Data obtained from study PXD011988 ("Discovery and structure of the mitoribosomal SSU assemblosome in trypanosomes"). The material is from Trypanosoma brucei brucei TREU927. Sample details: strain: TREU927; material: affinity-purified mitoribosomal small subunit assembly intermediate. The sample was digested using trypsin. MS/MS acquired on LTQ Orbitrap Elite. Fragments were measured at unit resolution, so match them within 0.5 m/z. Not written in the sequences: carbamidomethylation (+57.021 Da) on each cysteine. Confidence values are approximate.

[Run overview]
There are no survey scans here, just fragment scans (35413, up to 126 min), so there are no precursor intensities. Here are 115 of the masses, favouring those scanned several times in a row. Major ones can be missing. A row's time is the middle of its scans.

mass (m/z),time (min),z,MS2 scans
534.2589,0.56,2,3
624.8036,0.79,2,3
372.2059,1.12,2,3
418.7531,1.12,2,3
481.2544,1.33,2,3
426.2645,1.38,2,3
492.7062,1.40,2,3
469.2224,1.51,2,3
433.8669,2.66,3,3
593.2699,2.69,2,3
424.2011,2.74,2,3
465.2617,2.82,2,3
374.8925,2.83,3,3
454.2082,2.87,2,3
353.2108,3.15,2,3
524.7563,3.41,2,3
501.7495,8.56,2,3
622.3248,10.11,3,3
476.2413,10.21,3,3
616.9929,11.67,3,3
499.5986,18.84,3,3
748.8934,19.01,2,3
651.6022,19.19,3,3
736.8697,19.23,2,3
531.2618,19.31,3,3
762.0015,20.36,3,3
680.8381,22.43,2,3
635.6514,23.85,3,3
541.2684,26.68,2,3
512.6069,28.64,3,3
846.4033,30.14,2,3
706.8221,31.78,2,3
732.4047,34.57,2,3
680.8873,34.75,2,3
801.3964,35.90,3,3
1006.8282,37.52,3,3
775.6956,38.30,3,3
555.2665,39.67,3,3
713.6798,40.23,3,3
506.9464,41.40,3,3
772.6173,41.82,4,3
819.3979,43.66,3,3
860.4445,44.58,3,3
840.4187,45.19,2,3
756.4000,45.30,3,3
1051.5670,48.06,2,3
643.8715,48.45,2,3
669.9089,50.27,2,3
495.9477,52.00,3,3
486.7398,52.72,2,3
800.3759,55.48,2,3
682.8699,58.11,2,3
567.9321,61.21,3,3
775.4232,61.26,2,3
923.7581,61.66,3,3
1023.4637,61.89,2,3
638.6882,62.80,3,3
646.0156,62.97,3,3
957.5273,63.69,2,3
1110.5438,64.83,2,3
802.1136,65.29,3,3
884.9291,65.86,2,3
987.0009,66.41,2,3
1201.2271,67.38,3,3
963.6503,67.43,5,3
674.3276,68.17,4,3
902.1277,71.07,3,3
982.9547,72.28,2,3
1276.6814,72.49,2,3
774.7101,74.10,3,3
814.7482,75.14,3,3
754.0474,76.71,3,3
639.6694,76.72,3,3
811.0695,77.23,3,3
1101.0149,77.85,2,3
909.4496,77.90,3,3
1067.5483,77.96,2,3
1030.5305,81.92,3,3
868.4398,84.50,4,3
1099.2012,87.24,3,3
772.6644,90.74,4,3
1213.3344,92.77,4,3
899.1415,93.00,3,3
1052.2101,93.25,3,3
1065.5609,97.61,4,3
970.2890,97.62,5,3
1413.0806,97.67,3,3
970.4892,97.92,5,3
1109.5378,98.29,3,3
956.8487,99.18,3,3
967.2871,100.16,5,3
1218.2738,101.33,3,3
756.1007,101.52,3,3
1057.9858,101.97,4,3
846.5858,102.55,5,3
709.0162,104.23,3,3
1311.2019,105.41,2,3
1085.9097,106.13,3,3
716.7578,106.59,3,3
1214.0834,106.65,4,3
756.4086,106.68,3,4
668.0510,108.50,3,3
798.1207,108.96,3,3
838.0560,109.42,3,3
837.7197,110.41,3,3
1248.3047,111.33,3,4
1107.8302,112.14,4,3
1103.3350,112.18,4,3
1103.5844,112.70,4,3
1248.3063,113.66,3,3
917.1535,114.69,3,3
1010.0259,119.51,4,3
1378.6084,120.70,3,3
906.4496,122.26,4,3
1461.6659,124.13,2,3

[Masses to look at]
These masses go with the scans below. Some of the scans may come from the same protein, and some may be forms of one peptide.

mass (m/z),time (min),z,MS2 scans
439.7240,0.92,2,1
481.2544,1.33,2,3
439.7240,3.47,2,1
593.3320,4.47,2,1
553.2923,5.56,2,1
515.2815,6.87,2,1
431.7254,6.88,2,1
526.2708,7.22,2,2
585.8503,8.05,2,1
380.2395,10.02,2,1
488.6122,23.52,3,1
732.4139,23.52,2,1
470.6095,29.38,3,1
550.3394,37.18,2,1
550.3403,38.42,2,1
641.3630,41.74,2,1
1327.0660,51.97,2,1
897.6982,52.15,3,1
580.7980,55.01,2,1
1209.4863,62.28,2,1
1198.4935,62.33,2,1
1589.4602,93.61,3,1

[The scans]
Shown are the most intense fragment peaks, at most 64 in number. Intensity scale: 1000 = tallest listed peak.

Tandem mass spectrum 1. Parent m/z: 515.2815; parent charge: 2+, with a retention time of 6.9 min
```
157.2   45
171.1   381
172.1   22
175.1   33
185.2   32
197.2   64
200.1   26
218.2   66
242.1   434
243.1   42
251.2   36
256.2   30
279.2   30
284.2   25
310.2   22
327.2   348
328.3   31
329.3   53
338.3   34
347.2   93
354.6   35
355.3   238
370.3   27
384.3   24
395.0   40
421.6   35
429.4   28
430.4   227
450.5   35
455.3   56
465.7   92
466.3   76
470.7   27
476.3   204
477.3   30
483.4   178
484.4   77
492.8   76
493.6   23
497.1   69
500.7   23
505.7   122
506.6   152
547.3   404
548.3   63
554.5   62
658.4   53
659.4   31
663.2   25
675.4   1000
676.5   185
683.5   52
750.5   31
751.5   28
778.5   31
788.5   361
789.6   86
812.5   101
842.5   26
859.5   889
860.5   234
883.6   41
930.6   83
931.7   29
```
Fragment annotation:
218.2 → y2+
347.2 → y3+
476.3 → y4+
547.3 → y5+
675.4 → y6+
788.5 → y7+
859.5 → y8+
430.4 → y8++
930.6 → y9+
465.7 → y9++
171.1 → b2+
242.1 → b3+
355.3 → b4+
483.4 → b5+
554.5 → b6+
683.5 → b7+
812.5 → b8+
883.6 → b9+
658.4 → y6-NH3+
842.5 → y8-NH3+
466.3 → b5-NH3+
327.2 → a4+
455.3 → a5+
506.6 → p-H2O++
477.3 → y4+ iso1
484.4 → b5+ iso1
548.3 → y5+ iso1
676.5 → y6+ iso1
789.6 → y7+ iso1
860.5 → y8+ iso1
931.7 → y9+ iso1
Possible peptides:
1. VAAIQAEEAK [0.99]
Source protein: Uncharacterized protein (Tb05.30H13.670, Q57VB2)

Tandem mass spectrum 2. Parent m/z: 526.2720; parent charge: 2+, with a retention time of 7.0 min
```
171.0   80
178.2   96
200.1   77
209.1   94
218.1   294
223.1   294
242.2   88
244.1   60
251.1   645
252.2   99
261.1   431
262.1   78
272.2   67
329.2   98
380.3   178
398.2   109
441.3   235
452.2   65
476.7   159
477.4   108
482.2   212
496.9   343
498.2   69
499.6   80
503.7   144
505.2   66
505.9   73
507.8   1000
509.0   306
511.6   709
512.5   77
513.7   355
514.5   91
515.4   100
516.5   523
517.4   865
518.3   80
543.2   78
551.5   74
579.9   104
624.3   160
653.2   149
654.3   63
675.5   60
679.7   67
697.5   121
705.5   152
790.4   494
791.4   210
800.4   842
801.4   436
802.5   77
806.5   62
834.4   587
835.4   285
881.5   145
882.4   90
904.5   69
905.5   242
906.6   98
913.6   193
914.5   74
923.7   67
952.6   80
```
Against scan 1, the neutral mass is about 21.98 Da heavier. Recurring here: that scan's b2+, b3+ and y2+. Moved by the same mass: scan 1's b7+ to 705.5, b8+ to 834.4, b9+ to 905.5, y4+ to 498.2, y6+ to 697.5.
Fragment annotation:
218.1 → y2+
498.2 → y4+
697.5 → y6+
881.5 → y8+
441.3 → y8++
952.6 → y9+
476.7 → y9++
171.0 → b2+
242.2 → b3+
705.5 → b7+
834.4 → b8+
905.5 → b9+
200.1 → y2-H2O+
329.2 → y3-H2O+
517.4 → p-H2O++
835.4 → b8+ iso1
882.4 → y8+ iso1
906.6 → b9+ iso1
Possible peptides:
1. VAAIQAEEAK with a sodium ion in place of a proton (+21.982 Da) (unlocalised) [0.90]
Source protein: Uncharacterized protein (Tb05.30H13.670, Q57VB2)

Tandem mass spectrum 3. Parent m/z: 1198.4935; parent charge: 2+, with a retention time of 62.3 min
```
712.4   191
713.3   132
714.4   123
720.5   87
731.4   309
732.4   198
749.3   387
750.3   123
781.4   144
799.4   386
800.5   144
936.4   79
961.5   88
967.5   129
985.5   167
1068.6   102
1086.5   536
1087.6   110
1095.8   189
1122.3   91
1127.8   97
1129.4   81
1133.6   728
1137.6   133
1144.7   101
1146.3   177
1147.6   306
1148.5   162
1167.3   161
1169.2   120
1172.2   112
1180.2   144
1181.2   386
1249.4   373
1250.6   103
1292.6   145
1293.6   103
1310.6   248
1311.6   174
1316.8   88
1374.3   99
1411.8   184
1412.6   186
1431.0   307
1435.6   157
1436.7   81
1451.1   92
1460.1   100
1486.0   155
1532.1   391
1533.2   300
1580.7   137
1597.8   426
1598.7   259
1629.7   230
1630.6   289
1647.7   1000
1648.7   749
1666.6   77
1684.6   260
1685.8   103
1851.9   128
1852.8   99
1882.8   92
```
Fragment annotation:
712.4 → y7+
799.4 → y8+
985.5 → y10+
1086.5 → y11+
1249.4 → y12+
1435.6 → y13+
1647.7 → y15+
1851.9 → y17+
749.3 → b7+
961.5 → b9+
1147.6 → b10+
1310.6 → b11+
1411.8 → b12+
1597.8 → b14+
1684.6 → b15+
1882.8 → b17+
781.4 → y8-H2O+
967.5 → y10-H2O+
1068.6 → y11-H2O+
1629.7 → y15-H2O+
731.4 → b7-H2O+
1129.4 → b10-H2O+
1292.6 → b11-H2O+
1580.7 → b14-NH3+
1666.6 → b15-H2O+
750.3 → b7+ iso1
800.5 → y8+ iso1
1087.6 → y11+ iso1
1148.5 → b10+ iso1
1250.6 → y12+ iso1
1311.6 → b11+ iso1
1412.6 → b12+ iso1
1436.7 → y13+ iso1
1598.7 → b14+ iso1
1630.6 → y15-H2O+ iso1
1648.7 → y15+ iso1
1685.8 → b15+ iso1
1852.8 → y17+ iso1
Possible peptides:
1. AEDQTGFPDWYTGESPTYSGTS [0.90]
Source protein: Uncharacterized protein (Tb05.30H13.670, Q57VB2)

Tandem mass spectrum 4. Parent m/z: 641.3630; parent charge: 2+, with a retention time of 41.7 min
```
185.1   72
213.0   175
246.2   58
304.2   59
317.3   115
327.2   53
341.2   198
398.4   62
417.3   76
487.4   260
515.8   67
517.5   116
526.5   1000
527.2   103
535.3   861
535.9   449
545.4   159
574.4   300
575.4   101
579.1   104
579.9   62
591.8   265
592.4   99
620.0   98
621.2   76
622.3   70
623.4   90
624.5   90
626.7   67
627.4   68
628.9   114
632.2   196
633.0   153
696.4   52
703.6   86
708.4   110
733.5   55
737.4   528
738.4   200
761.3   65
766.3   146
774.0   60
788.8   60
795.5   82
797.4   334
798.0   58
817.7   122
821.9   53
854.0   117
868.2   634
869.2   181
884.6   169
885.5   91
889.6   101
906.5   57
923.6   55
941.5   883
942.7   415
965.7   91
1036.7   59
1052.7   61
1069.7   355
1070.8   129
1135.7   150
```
Fragment annotation:
246.2 → y2+
317.3 → y3+
487.4 → y5+
574.4 → y6+
737.4 → y7+
884.6 → y8+
941.5 → y9+
1069.7 → y10+
535.3 → y10++
591.8 → y11++
341.2 → b3+
398.4 → b4+
545.4 → b5+
708.4 → b6+
795.5 → b7+
965.7 → b9+
1036.7 → b10+
1135.7 → b11+
923.6 → y9-H2O+
1052.7 → y10-NH3+
526.5 → y10-H2O++
185.1 → a2+
575.4 → y6+ iso1
738.4 → y7+ iso1
885.5 → y8+ iso1
942.7 → y9+ iso1
1070.8 → y10+ iso1
Possible peptides:
1. VLQGFYSGLAVK [0.99]
Source protein: Uncharacterized protein (Tb05.30H13.670, Q57VB2)

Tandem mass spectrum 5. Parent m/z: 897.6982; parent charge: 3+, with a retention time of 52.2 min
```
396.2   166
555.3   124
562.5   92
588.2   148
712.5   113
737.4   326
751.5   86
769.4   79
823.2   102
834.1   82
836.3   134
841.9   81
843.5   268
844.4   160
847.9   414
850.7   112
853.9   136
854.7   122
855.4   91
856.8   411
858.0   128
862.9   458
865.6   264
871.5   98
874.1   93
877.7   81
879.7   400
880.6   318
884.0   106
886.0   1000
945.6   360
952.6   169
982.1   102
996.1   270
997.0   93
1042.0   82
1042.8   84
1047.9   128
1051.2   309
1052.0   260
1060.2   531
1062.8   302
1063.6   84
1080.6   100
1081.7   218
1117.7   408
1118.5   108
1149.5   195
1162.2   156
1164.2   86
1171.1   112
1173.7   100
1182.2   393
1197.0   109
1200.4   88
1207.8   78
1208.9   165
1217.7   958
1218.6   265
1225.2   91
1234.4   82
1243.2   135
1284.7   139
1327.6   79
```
Fragment annotation:
712.5 → y7+
1171.1 → b20++
1243.2 → b22++
555.3 → b5-H2O+
1200.4 → b11-H2O+
1080.6 → b19-H2O++
1162.2 → b20-H2O++
1284.7 → b23-H2O++
Possible peptides:
1. EKAEDQTGFPDWYTGESPTYSGTS, carrying a potassium ion in place of a proton (+37.956 Da) at an undetermined site [0.40]
Source protein: Uncharacterized protein (Tb05.30H13.670, Q57VB2), if the peptide is right

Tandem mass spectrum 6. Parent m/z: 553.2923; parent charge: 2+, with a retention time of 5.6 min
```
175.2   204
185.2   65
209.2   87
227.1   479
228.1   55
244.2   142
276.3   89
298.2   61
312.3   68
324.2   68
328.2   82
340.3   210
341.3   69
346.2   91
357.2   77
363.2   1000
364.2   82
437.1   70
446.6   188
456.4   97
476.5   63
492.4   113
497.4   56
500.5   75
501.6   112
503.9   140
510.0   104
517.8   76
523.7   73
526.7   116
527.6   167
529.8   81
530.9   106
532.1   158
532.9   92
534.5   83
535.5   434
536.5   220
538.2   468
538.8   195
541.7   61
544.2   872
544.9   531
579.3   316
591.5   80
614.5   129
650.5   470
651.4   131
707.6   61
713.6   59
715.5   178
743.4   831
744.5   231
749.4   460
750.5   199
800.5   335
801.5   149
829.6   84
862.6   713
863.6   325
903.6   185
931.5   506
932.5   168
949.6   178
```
Fragment annotation:
175.2 → y1+
363.2 → y3+
492.4 → y4+
579.3 → y5+
650.5 → y6+
749.4 → y7+
862.6 → y8+
510.0 → y9++
244.2 → b2+
357.2 → b3+
456.4 → b4+
614.5 → b6+
743.4 → b7+
800.5 → b8+
931.5 → b9+
227.1 → b2-NH3+
340.3 → b3-NH3+
544.2 → p-H2O++
364.2 → y3+ iso1
651.4 → y6+ iso1
744.5 → b7+ iso1
750.5 → y7+ iso1
801.5 → b8+ iso1
863.6 → y8+ iso1
932.5 → b9+ iso1
Possible peptides:
1. SRLVASEGMR [0.99]
Source protein: Uncharacterized protein (Tb05.30H13.670, Q57VB2)

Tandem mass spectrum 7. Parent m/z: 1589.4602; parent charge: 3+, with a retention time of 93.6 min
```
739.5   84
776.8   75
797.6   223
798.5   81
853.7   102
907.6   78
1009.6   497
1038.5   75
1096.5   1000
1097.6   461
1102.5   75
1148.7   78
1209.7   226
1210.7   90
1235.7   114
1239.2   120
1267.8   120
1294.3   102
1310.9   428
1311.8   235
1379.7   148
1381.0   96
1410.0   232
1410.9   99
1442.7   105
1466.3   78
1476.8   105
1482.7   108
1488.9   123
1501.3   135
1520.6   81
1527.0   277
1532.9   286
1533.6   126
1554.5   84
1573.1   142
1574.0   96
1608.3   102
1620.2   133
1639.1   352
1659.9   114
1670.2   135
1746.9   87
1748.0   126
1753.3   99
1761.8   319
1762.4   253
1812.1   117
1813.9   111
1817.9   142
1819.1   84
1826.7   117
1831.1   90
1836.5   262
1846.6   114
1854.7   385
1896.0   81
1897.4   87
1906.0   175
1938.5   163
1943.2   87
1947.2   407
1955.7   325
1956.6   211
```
Fragment annotation: none made
Possible peptides: no reliable match

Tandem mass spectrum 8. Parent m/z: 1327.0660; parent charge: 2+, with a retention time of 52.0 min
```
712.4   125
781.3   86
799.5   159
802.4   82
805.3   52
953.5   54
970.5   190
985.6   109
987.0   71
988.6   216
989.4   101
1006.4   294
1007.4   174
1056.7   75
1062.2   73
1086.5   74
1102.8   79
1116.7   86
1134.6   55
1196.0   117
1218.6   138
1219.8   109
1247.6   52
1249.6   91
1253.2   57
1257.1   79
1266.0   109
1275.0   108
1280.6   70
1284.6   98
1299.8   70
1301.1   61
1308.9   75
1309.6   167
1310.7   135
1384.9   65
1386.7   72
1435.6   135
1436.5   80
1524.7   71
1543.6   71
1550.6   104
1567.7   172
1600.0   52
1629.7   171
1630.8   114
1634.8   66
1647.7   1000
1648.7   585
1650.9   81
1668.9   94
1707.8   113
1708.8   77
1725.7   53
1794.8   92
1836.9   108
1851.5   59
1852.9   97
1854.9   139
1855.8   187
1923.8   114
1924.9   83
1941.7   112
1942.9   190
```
Against scan 3, this peptide measures about 257.14 Da heavier. Recurring here: that scan's y7+, y8+, y10+, y12+, y13+ and y15+. Shifted by that mass: scan 3's b7+ to 1006.4 (b9+ here), b9+ to 1218.6 (b11+ here), b11+ to 1567.7 (b13+ here), b12+ to 1668.9 (b14+ here), b14+ to 1854.9 (b16+ here).
Fragment annotation:
712.4 → y7+
799.5 → y8+
985.6 → y10+
1249.6 → y12+
1435.6 → y13+
1550.6 → y14+
1647.7 → y15+
1794.8 → y16+
802.4 → b7+
1006.4 → b9+
1218.6 → b11+
1567.7 → b13+
1668.9 → b14+
1725.7 → b15+
1854.9 → b16+
1941.7 → b17+
781.3 → y8-H2O+
1629.7 → y15-H2O+
988.6 → b9-H2O+
1386.7 → b12-H2O+
1707.8 → b15-H2O+
1836.9 → b16-H2O+
1923.8 → b17-H2O+
1007.4 → b9+ iso1
1436.5 → y13+ iso1
1630.8 → y15-H2O+ iso1
1648.7 → y15+ iso1
1855.8 → b16+ iso1
Possible peptides:
1. EKAEDQTGFPDWYTGESPTYSGTS [0.99]
Source protein: Uncharacterized protein (Tb05.30H13.670, Q57VB2)

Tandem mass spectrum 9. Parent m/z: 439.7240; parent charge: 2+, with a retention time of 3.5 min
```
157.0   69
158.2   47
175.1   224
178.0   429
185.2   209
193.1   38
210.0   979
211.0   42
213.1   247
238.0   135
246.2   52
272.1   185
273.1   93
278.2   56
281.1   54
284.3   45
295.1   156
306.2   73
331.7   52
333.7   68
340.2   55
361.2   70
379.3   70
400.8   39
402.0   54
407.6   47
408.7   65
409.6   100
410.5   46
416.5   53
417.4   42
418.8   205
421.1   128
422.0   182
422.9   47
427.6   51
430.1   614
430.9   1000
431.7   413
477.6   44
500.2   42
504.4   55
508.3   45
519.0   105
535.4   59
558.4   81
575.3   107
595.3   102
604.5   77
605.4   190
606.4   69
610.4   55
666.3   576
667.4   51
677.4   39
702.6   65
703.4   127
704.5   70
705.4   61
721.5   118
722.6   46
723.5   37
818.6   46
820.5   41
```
Fragment annotation:
175.1 → y1+
379.3 → y3+
508.3 → y4+
595.3 → y5+
666.3 → y6+
213.1 → b2+
284.3 → b3+
500.2 → b5+
361.2 → y3-H2O+
185.2 → a2+
430.9 → p-H2O++
667.4 → y6+ iso1
Possible peptides:
1. LVASEGM[Oxidation]R [0.95]
Source protein: Uncharacterized protein (Tb05.30H13.670, Q57VB2)

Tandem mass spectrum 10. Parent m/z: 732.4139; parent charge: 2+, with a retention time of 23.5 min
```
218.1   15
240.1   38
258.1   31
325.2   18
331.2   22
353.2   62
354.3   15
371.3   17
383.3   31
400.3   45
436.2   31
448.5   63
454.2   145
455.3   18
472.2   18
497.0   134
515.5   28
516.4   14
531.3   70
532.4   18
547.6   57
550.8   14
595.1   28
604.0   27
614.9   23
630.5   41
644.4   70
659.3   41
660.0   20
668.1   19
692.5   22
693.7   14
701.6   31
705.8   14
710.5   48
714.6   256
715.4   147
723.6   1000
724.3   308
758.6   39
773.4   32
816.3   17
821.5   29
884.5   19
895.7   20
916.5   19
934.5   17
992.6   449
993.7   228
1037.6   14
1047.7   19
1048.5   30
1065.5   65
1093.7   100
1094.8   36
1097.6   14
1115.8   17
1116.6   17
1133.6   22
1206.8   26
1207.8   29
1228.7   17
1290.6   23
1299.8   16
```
Fragment annotation:
218.1 → y2+
331.2 → y3+
531.3 → y5+
630.5 → y6+
758.6 → y7+
895.7 → y8+
448.5 → y8++
992.6 → y9+
497.0 → y9++
1093.7 → y10+
1206.8 → y11+
604.0 → y11++
258.1 → b2+
1133.6 → b10+
240.1 → b2-H2O+
353.2 → b3-H2O+
454.2 → b4-H2O+
1228.7 → b11-H2O+
723.6 → p-H2O++
724.3 → p-NH3++
532.4 → y5+ iso1
993.7 → y9+ iso1
1094.8 → y10+ iso1
Possible peptides:
1. EQLTPHQVSLLAK [0.99]
Source protein: Uncharacterized protein (Tb05.30H13.670, Q57VB2)

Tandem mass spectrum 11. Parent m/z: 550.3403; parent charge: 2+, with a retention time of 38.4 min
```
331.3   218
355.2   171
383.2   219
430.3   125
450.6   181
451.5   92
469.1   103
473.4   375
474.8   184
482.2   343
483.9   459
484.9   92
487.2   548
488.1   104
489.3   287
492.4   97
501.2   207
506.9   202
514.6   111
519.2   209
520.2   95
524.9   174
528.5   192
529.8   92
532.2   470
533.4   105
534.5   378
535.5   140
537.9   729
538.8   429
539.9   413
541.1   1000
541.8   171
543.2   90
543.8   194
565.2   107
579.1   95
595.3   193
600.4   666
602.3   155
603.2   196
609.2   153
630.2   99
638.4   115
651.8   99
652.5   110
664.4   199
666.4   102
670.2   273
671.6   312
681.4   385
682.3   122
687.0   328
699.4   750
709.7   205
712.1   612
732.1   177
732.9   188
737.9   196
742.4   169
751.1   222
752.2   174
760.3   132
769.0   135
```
Fragment annotation:
331.3 → y3+
430.3 → y4+
487.2 → y5+
600.4 → y6+
699.4 → y7+
383.2 → b4-H2O+
482.2 → b5-H2O+
595.3 → b6-H2O+
541.1 → p-H2O++
488.1 → y5+ iso1
Possible peptides:
1. EATVVLGVLAK [0.99]
Source protein: Uncharacterized protein (Tb05.30H13.670, Q57VB2)

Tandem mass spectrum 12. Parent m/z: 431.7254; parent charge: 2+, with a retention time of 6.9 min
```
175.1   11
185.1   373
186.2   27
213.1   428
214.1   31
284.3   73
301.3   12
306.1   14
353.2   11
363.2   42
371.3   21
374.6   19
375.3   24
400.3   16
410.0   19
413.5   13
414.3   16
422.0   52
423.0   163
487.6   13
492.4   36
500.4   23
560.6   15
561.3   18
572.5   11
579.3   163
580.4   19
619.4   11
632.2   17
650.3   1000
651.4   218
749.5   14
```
Compared with scan 9, this peptide measures about 16.00 Da lighter. Shared peaks include that scan's b2+, b3+ and b5+. Moved by the same mass: that scan's y3+ to 363.2, y4+ to 492.4, y5+ to 579.3, y6+ to 650.3.
Fragment annotation:
363.2 → y3+
492.4 → y4+
579.3 → y5+
650.3 → y6+
375.3 → y7++
213.1 → b2+
284.3 → b3+
371.3 → b4+
500.4 → b5+
185.1 → a2+
423.0 → p-H2O++
580.4 → y5+ iso1
651.4 → y6+ iso1
Possible peptides:
1. LVASEGMR [0.99]
Source protein: Uncharacterized protein (Tb05.30H13.670, Q57VB2)

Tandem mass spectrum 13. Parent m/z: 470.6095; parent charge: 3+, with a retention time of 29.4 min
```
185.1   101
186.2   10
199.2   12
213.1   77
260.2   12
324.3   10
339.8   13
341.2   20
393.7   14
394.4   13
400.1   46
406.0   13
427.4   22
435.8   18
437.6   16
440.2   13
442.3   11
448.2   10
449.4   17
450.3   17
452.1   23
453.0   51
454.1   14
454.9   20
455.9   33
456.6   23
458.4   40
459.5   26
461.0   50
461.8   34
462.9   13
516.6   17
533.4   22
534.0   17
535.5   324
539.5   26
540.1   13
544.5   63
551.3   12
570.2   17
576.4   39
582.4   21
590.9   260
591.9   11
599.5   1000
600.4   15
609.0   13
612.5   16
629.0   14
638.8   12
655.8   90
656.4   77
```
Fragment annotation:
535.5 → y10++
599.5 → y11++
655.8 → y12++
213.1 → b2+
341.2 → b3+
185.1 → a2+
Possible peptides:
1. VLQGFYSGLAVKK [0.45]
Source protein: Uncharacterized protein (Tb05.30H13.670, Q57VB2), if the peptide is right

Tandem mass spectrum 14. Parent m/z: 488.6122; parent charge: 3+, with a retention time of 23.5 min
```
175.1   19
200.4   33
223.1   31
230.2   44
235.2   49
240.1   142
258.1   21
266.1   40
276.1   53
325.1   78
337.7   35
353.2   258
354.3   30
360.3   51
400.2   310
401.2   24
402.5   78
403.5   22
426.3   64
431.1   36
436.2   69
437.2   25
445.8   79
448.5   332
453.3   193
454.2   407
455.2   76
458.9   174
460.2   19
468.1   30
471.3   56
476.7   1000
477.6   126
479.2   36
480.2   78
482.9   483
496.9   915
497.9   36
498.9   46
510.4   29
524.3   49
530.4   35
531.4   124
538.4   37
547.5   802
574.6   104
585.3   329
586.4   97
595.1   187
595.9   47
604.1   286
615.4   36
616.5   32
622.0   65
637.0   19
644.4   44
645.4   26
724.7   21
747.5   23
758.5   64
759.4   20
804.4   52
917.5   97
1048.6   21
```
Same neutral mass as scan 10, in a different charge state and at about the same time. Recurring here: that scan's b2+, y5+, y7+, y8++, y9++ and y11++.
Fragment annotation:
531.4 → y5+
758.5 → y7+
448.5 → y8++
496.9 → y9++
547.5 → y10++
604.1 → y11++
258.1 → b2+
426.3 → y4-H2O+
595.1 → y11-H2O++
240.1 → b2-H2O+
353.2 → b3-H2O+
454.2 → b4-H2O+
482.9 → p-H2O+++
759.4 → y7+ iso1
Possible peptides:
1. EQLTPHQVSLLAK [0.99]
Source protein: Uncharacterized protein (Tb05.30H13.670, Q57VB2)

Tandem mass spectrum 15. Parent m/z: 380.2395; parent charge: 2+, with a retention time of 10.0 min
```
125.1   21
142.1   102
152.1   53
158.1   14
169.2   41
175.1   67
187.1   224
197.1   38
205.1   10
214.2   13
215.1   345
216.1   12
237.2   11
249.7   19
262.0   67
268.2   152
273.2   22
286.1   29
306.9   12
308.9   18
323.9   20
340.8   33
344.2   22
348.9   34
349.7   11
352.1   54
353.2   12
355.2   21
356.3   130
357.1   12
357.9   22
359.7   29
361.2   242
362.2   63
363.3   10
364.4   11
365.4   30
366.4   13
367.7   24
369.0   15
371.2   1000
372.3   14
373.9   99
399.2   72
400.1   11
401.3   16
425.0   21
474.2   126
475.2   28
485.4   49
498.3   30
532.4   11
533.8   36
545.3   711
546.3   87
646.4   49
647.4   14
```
Fragment annotation:
175.1 → y1+
262.0 → y2+
361.2 → y3+
474.2 → y4+
545.3 → y5+
273.2 → y5++
646.4 → y6+
215.1 → b2+
286.1 → b3+
399.2 → b4+
498.3 → b5+
344.2 → y3-NH3+
197.1 → b2-H2O+
268.2 → b3-H2O+
187.1 → a2+
371.2 → p-H2O++
362.2 → y3+ iso1
400.1 → b4+ iso1
475.2 → y4+ iso1
546.3 → y5+ iso1
647.4 → y6+ iso1
Possible peptides:
1. LTAIVSR [0.99]
Source protein: Uncharacterized protein (Tb05.30H13.670, Q57VB2)

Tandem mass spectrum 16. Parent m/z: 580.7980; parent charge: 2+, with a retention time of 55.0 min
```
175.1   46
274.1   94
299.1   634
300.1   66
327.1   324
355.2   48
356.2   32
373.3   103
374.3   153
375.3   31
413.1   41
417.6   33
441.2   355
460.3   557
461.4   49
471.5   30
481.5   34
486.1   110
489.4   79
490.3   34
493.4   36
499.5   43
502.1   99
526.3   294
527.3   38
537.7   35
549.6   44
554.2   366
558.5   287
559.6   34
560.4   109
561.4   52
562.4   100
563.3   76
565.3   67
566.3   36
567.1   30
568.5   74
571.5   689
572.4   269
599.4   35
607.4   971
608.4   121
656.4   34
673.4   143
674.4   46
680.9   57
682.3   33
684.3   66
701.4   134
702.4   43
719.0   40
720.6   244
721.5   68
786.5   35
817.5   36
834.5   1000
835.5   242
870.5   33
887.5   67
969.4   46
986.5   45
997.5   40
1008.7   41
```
Fragment annotation:
175.1 → y1+
274.1 → y2+
460.3 → y3+
607.4 → y4+
720.6 → y5+
834.5 → y6+
997.5 → y7+
327.1 → b2+
441.2 → b3+
554.2 → b4+
701.4 → b5+
887.5 → b6+
986.5 → b7+
817.5 → y6-NH3+
684.3 → b5-NH3+
870.5 → b6-NH3+
299.1 → a2+
413.1 → a3+
526.3 → a4+
673.4 → a5+
571.5 → p-H2O++
461.4 → y3+ iso1
608.4 → y4+ iso1
721.5 → y5+ iso1
835.5 → y6+ iso1
Possible peptides:
1. YYNIFWVR [0.99]
Source protein: Uncharacterized protein (Tb05.30H13.670, Q57VB2)

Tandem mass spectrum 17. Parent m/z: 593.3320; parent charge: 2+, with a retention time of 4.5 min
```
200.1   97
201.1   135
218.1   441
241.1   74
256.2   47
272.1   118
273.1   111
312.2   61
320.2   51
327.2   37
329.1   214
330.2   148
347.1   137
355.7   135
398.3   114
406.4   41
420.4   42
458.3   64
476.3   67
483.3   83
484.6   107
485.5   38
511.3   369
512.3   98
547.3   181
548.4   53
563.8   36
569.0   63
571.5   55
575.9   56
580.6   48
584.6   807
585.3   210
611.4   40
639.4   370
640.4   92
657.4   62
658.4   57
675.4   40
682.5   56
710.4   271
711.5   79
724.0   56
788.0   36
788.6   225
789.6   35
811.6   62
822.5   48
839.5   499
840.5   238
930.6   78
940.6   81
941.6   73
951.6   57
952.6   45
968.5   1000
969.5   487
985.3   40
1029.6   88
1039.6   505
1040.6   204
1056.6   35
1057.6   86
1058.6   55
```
Relative to scan 1, this peptide measures about 156.10 Da heavier. The peaks in common include that scan's y2+, y3+, y4+, y5+, y6+ and y9+. Shifted by that mass: that scan's b2+ to 327.2 (b3+ here), b3+ to 398.3 (b4+ here), b4+ to 511.3 (b5+ here), b5+ to 639.4 (b6+ here), b6+ to 710.4 (b7+ here).
Fragment annotation:
218.1 → y2+
347.1 → y3+
476.3 → y4+
547.3 → y5+
675.4 → y6+
930.6 → y9+
1029.6 → y10+
256.2 → b2+
327.2 → b3+
398.3 → b4+
511.3 → b5+
639.4 → b6+
710.4 → b7+
839.5 → b8+
968.5 → b9+
1039.6 → b10+
200.1 → y2-H2O+
201.1 → y2-NH3+
458.3 → y4-H2O+
657.4 → y6-H2O+
822.5 → b8-NH3+
483.3 → a5+
611.4 → a6+
682.5 → a7+
811.6 → a8+
329.1 → y3-H2O+ or y6-H2O++
584.6 → p-H2O++
512.3 → b5+ iso1
548.4 → y5+ iso1
640.4 → b6+ iso1
711.5 → b7+ iso1
840.5 → b8+ iso1
969.5 → b9+ iso1
1040.6 → b10+ iso1
Possible peptides:
1. RVAAIQAEEAK [0.99]
Source protein: Uncharacterized protein (Tb05.30H13.670, Q57VB2)

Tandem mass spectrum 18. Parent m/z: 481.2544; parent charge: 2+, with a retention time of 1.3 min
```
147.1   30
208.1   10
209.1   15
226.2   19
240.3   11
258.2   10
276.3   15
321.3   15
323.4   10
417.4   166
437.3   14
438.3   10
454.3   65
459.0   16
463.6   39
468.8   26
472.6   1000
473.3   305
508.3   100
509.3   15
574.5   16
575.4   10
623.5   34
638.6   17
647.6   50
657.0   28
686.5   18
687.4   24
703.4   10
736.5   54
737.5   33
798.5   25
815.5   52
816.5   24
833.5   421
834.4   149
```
Fragment annotation:
147.1 → y1+
508.3 → y4+
623.5 → y5+
736.5 → y6+
833.5 → y7+
417.4 → y7++
454.3 → b4+
798.5 → b7-NH3+
472.6 → p-H2O++
509.3 → y4+ iso1
737.5 → y6+ iso1
834.4 → y7+ iso1
Possible peptides:
1. KPLDTMEK [0.99]
Source protein: Uncharacterized protein (Tb05.30H13.670, Q57VB2)

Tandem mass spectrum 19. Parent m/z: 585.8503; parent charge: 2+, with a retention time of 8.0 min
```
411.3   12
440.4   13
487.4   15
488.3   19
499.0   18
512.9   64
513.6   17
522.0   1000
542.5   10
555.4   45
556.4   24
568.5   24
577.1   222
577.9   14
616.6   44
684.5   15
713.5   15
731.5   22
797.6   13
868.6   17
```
Fragment annotation:
487.4 → y4+
616.6 → y5+
731.5 → y6+
555.4 → b5+
868.6 → b8+
512.9 → b9++
577.1 → p-H2O++
Possible peptides:
1. VALRDELARK [0.99]
Source protein: Uncharacterized protein (Tb05.30H13.670, Q57VB2)

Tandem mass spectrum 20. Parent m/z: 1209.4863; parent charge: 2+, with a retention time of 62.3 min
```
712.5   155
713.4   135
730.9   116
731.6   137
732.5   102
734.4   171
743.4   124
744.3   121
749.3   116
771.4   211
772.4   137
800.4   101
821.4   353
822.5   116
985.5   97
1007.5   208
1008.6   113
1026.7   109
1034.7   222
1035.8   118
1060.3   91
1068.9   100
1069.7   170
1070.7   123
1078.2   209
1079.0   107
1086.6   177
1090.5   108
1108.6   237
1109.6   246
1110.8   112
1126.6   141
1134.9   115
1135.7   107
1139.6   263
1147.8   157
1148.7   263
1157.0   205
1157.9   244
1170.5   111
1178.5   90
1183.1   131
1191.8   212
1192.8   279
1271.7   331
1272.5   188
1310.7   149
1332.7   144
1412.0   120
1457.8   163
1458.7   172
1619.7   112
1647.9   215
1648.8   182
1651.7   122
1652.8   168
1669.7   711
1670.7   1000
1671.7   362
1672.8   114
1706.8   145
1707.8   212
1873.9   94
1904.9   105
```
Fragment annotation:
712.5 → y7+
1007.5 → y10+
1108.6 → y11+
1271.7 → y12+
1457.8 → y13+
1669.7 → y15+
1873.9 → y17+
749.3 → b7+
1147.8 → b10+
1310.7 → b11+
1619.7 → b14+
1706.8 → b15+
1904.9 → b17+
1651.7 → y15-H2O+
1008.6 → y10+ iso1
1272.5 → y12+ iso1
1458.7 → y13+ iso1
Possible peptides:
1. AEDQTGFPDWYTGESPTYSGTS + a sodium ion in place of a proton (+21.982 Da) (site open) [0.40]
Source protein: Uncharacterized protein (Tb05.30H13.670, Q57VB2), if the peptide is right

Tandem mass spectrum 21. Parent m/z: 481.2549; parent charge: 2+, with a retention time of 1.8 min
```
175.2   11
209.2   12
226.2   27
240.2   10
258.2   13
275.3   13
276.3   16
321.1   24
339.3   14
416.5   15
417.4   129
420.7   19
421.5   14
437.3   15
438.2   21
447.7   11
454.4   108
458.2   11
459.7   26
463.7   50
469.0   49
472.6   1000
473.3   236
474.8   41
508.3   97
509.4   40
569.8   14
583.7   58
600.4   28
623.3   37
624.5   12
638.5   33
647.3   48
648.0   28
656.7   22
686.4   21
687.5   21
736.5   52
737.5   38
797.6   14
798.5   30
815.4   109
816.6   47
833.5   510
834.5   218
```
Same precursor as scan 18. The peaks in common include that scan's b4+, y4+, y5+, y6+, y7+ and y7++.
Fragment annotation:
508.3 → y4+
623.3 → y5+
736.5 → y6+
833.5 → y7+
417.4 → y7++
226.2 → b2+
454.4 → b4+
686.4 → b6+
815.4 → b7+
321.1 → b3-H2O+
798.5 → b7-NH3+
472.6 → p-H2O++
509.4 → y4+ iso1
624.5 → y5+ iso1
816.6 → b7+ iso1
834.5 → y7+ iso1
Possible peptides:
1. KPLDTMEK [0.99]
Source protein: Uncharacterized protein (Tb05.30H13.670, Q57VB2)

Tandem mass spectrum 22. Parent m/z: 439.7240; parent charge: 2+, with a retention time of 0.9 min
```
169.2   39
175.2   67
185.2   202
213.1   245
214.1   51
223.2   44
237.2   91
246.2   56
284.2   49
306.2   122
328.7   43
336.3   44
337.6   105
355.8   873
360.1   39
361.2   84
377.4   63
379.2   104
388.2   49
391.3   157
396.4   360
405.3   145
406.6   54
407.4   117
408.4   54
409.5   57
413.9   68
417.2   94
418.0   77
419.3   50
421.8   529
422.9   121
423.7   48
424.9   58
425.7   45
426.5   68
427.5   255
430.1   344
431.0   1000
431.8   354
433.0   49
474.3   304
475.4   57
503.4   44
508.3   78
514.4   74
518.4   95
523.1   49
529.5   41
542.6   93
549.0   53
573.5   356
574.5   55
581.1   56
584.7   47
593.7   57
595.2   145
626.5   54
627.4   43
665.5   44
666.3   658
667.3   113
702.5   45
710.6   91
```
The same precursor as scan 9, but 3 min earlier. Shared peaks include that scan's b2+, b3+, y1+, y3+, y4+, y5+ and y6+.
Fragment annotation:
175.2 → y1+
379.2 → y3+
508.3 → y4+
595.2 → y5+
666.3 → y6+
213.1 → b2+
284.2 → b3+
361.2 → y3-H2O+
185.2 → a2+
431.0 → p-H2O++
667.3 → y6+ iso1
Possible peptides:
1. LVASEGM[Oxidation]R [0.95]
Source protein: Uncharacterized protein (Tb05.30H13.670, Q57VB2)

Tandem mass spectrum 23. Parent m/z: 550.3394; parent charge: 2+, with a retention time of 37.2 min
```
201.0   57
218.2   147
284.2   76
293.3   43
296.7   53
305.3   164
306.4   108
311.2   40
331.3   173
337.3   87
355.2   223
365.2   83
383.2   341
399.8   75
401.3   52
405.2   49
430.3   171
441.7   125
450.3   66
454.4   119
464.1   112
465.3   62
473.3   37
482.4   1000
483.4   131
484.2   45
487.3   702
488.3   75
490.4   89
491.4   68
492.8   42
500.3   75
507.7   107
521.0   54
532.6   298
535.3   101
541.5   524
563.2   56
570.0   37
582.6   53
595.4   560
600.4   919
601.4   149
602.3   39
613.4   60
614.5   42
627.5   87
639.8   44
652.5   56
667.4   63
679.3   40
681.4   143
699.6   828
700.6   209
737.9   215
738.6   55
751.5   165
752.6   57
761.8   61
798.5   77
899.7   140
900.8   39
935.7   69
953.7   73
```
The same precursor as scan 11. The peaks in common include scan 11's y3+, y4+, y5+, y6+ and y7+.
Fragment annotation:
218.2 → y2+
331.3 → y3+
430.3 → y4+
487.3 → y5+
600.4 → y6+
699.6 → y7+
798.5 → y8+
399.8 → y8++
899.7 → y9+
201.0 → b2+
401.3 → b4+
500.3 → b5+
613.4 → b6+
284.2 → b3-H2O+
383.2 → b4-H2O+
482.4 → b5-H2O+
595.4 → b6-H2O+
751.5 → b8-H2O+
935.7 → b10-H2O+
541.5 → p-H2O++
483.4 → b5-H2O+ iso1
488.3 → y5+ iso1
601.4 → y6+ iso1
700.6 → y7+ iso1
752.6 → b8-H2O+ iso1
900.8 → y9+ iso1
Possible peptides:
1. EATVVLGVLAK [0.99]
Source protein: Uncharacterized protein (Tb05.30H13.670, Q57VB2)

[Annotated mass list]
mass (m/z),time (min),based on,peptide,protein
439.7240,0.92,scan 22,LVASEGM[Oxidation]R,Tb05.30H13.670
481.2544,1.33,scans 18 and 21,KPLDTMEK,Tb05.30H13.670
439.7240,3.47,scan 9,LVASEGM[Oxidation]R,Tb05.30H13.670
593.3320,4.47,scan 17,RVAAIQAEEAK,Tb05.30H13.670
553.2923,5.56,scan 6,SRLVASEGMR,Tb05.30H13.670
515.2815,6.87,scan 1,VAAIQAEEAK,Tb05.30H13.670
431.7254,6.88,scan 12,LVASEGMR,Tb05.30H13.670
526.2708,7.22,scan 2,"VAAIQAEEAK and a sodium ion in place of a proton (+21.982 Da), position not fixed by the fragments",Tb05.30H13.670
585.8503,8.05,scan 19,VALRDELARK,Tb05.30H13.670
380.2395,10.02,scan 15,LTAIVSR,Tb05.30H13.670
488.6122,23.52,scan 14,EQLTPHQVSLLAK,Tb05.30H13.670
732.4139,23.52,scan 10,EQLTPHQVSLLAK,Tb05.30H13.670
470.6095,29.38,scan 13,VLQGFYSGLAVKK (only a guess),"Tb05.30H13.670, if the peptide is right"
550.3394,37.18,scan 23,EATVVLGVLAK,Tb05.30H13.670
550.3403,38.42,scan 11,EATVVLGVLAK,Tb05.30H13.670
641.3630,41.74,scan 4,VLQGFYSGLAVK,Tb05.30H13.670
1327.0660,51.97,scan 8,EKAEDQTGFPDWYTGESPTYSGTS,Tb05.30H13.670
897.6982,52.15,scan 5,EKAEDQTGFPDWYTGESPTYSGTS with a potassium ion in place of a proton (+37.956 Da) (unlocalised) (only a guess),"Tb05.30H13.670, if the peptide is right"
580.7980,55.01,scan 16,YYNIFWVR,Tb05.30H13.670
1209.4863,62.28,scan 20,AEDQTGFPDWYTGESPTYSGTS with a sodium ion in place of a proton (+21.982 Da) (unlocalised) (only a guess),"Tb05.30H13.670, if the peptide is right"
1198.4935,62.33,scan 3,AEDQTGFPDWYTGESPTYSGTS,Tb05.30H13.670
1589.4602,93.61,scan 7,not assigned,-

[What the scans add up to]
- Scans 1, 2, 3, 4, 6, 8, 9, 10, 11, 12, 14, 15, 16, 17, 18, 19, 21, 22 and 23: 13 peptides of Uncharacterized protein (Tb05.30H13.670, Q57VB2). These scans cover residues 92-127, 146-157, 159-169, 179-189, 193-205, 217-223 and 289-312 of its 312 residues. Scans 5, 13 and 20 may belong here too.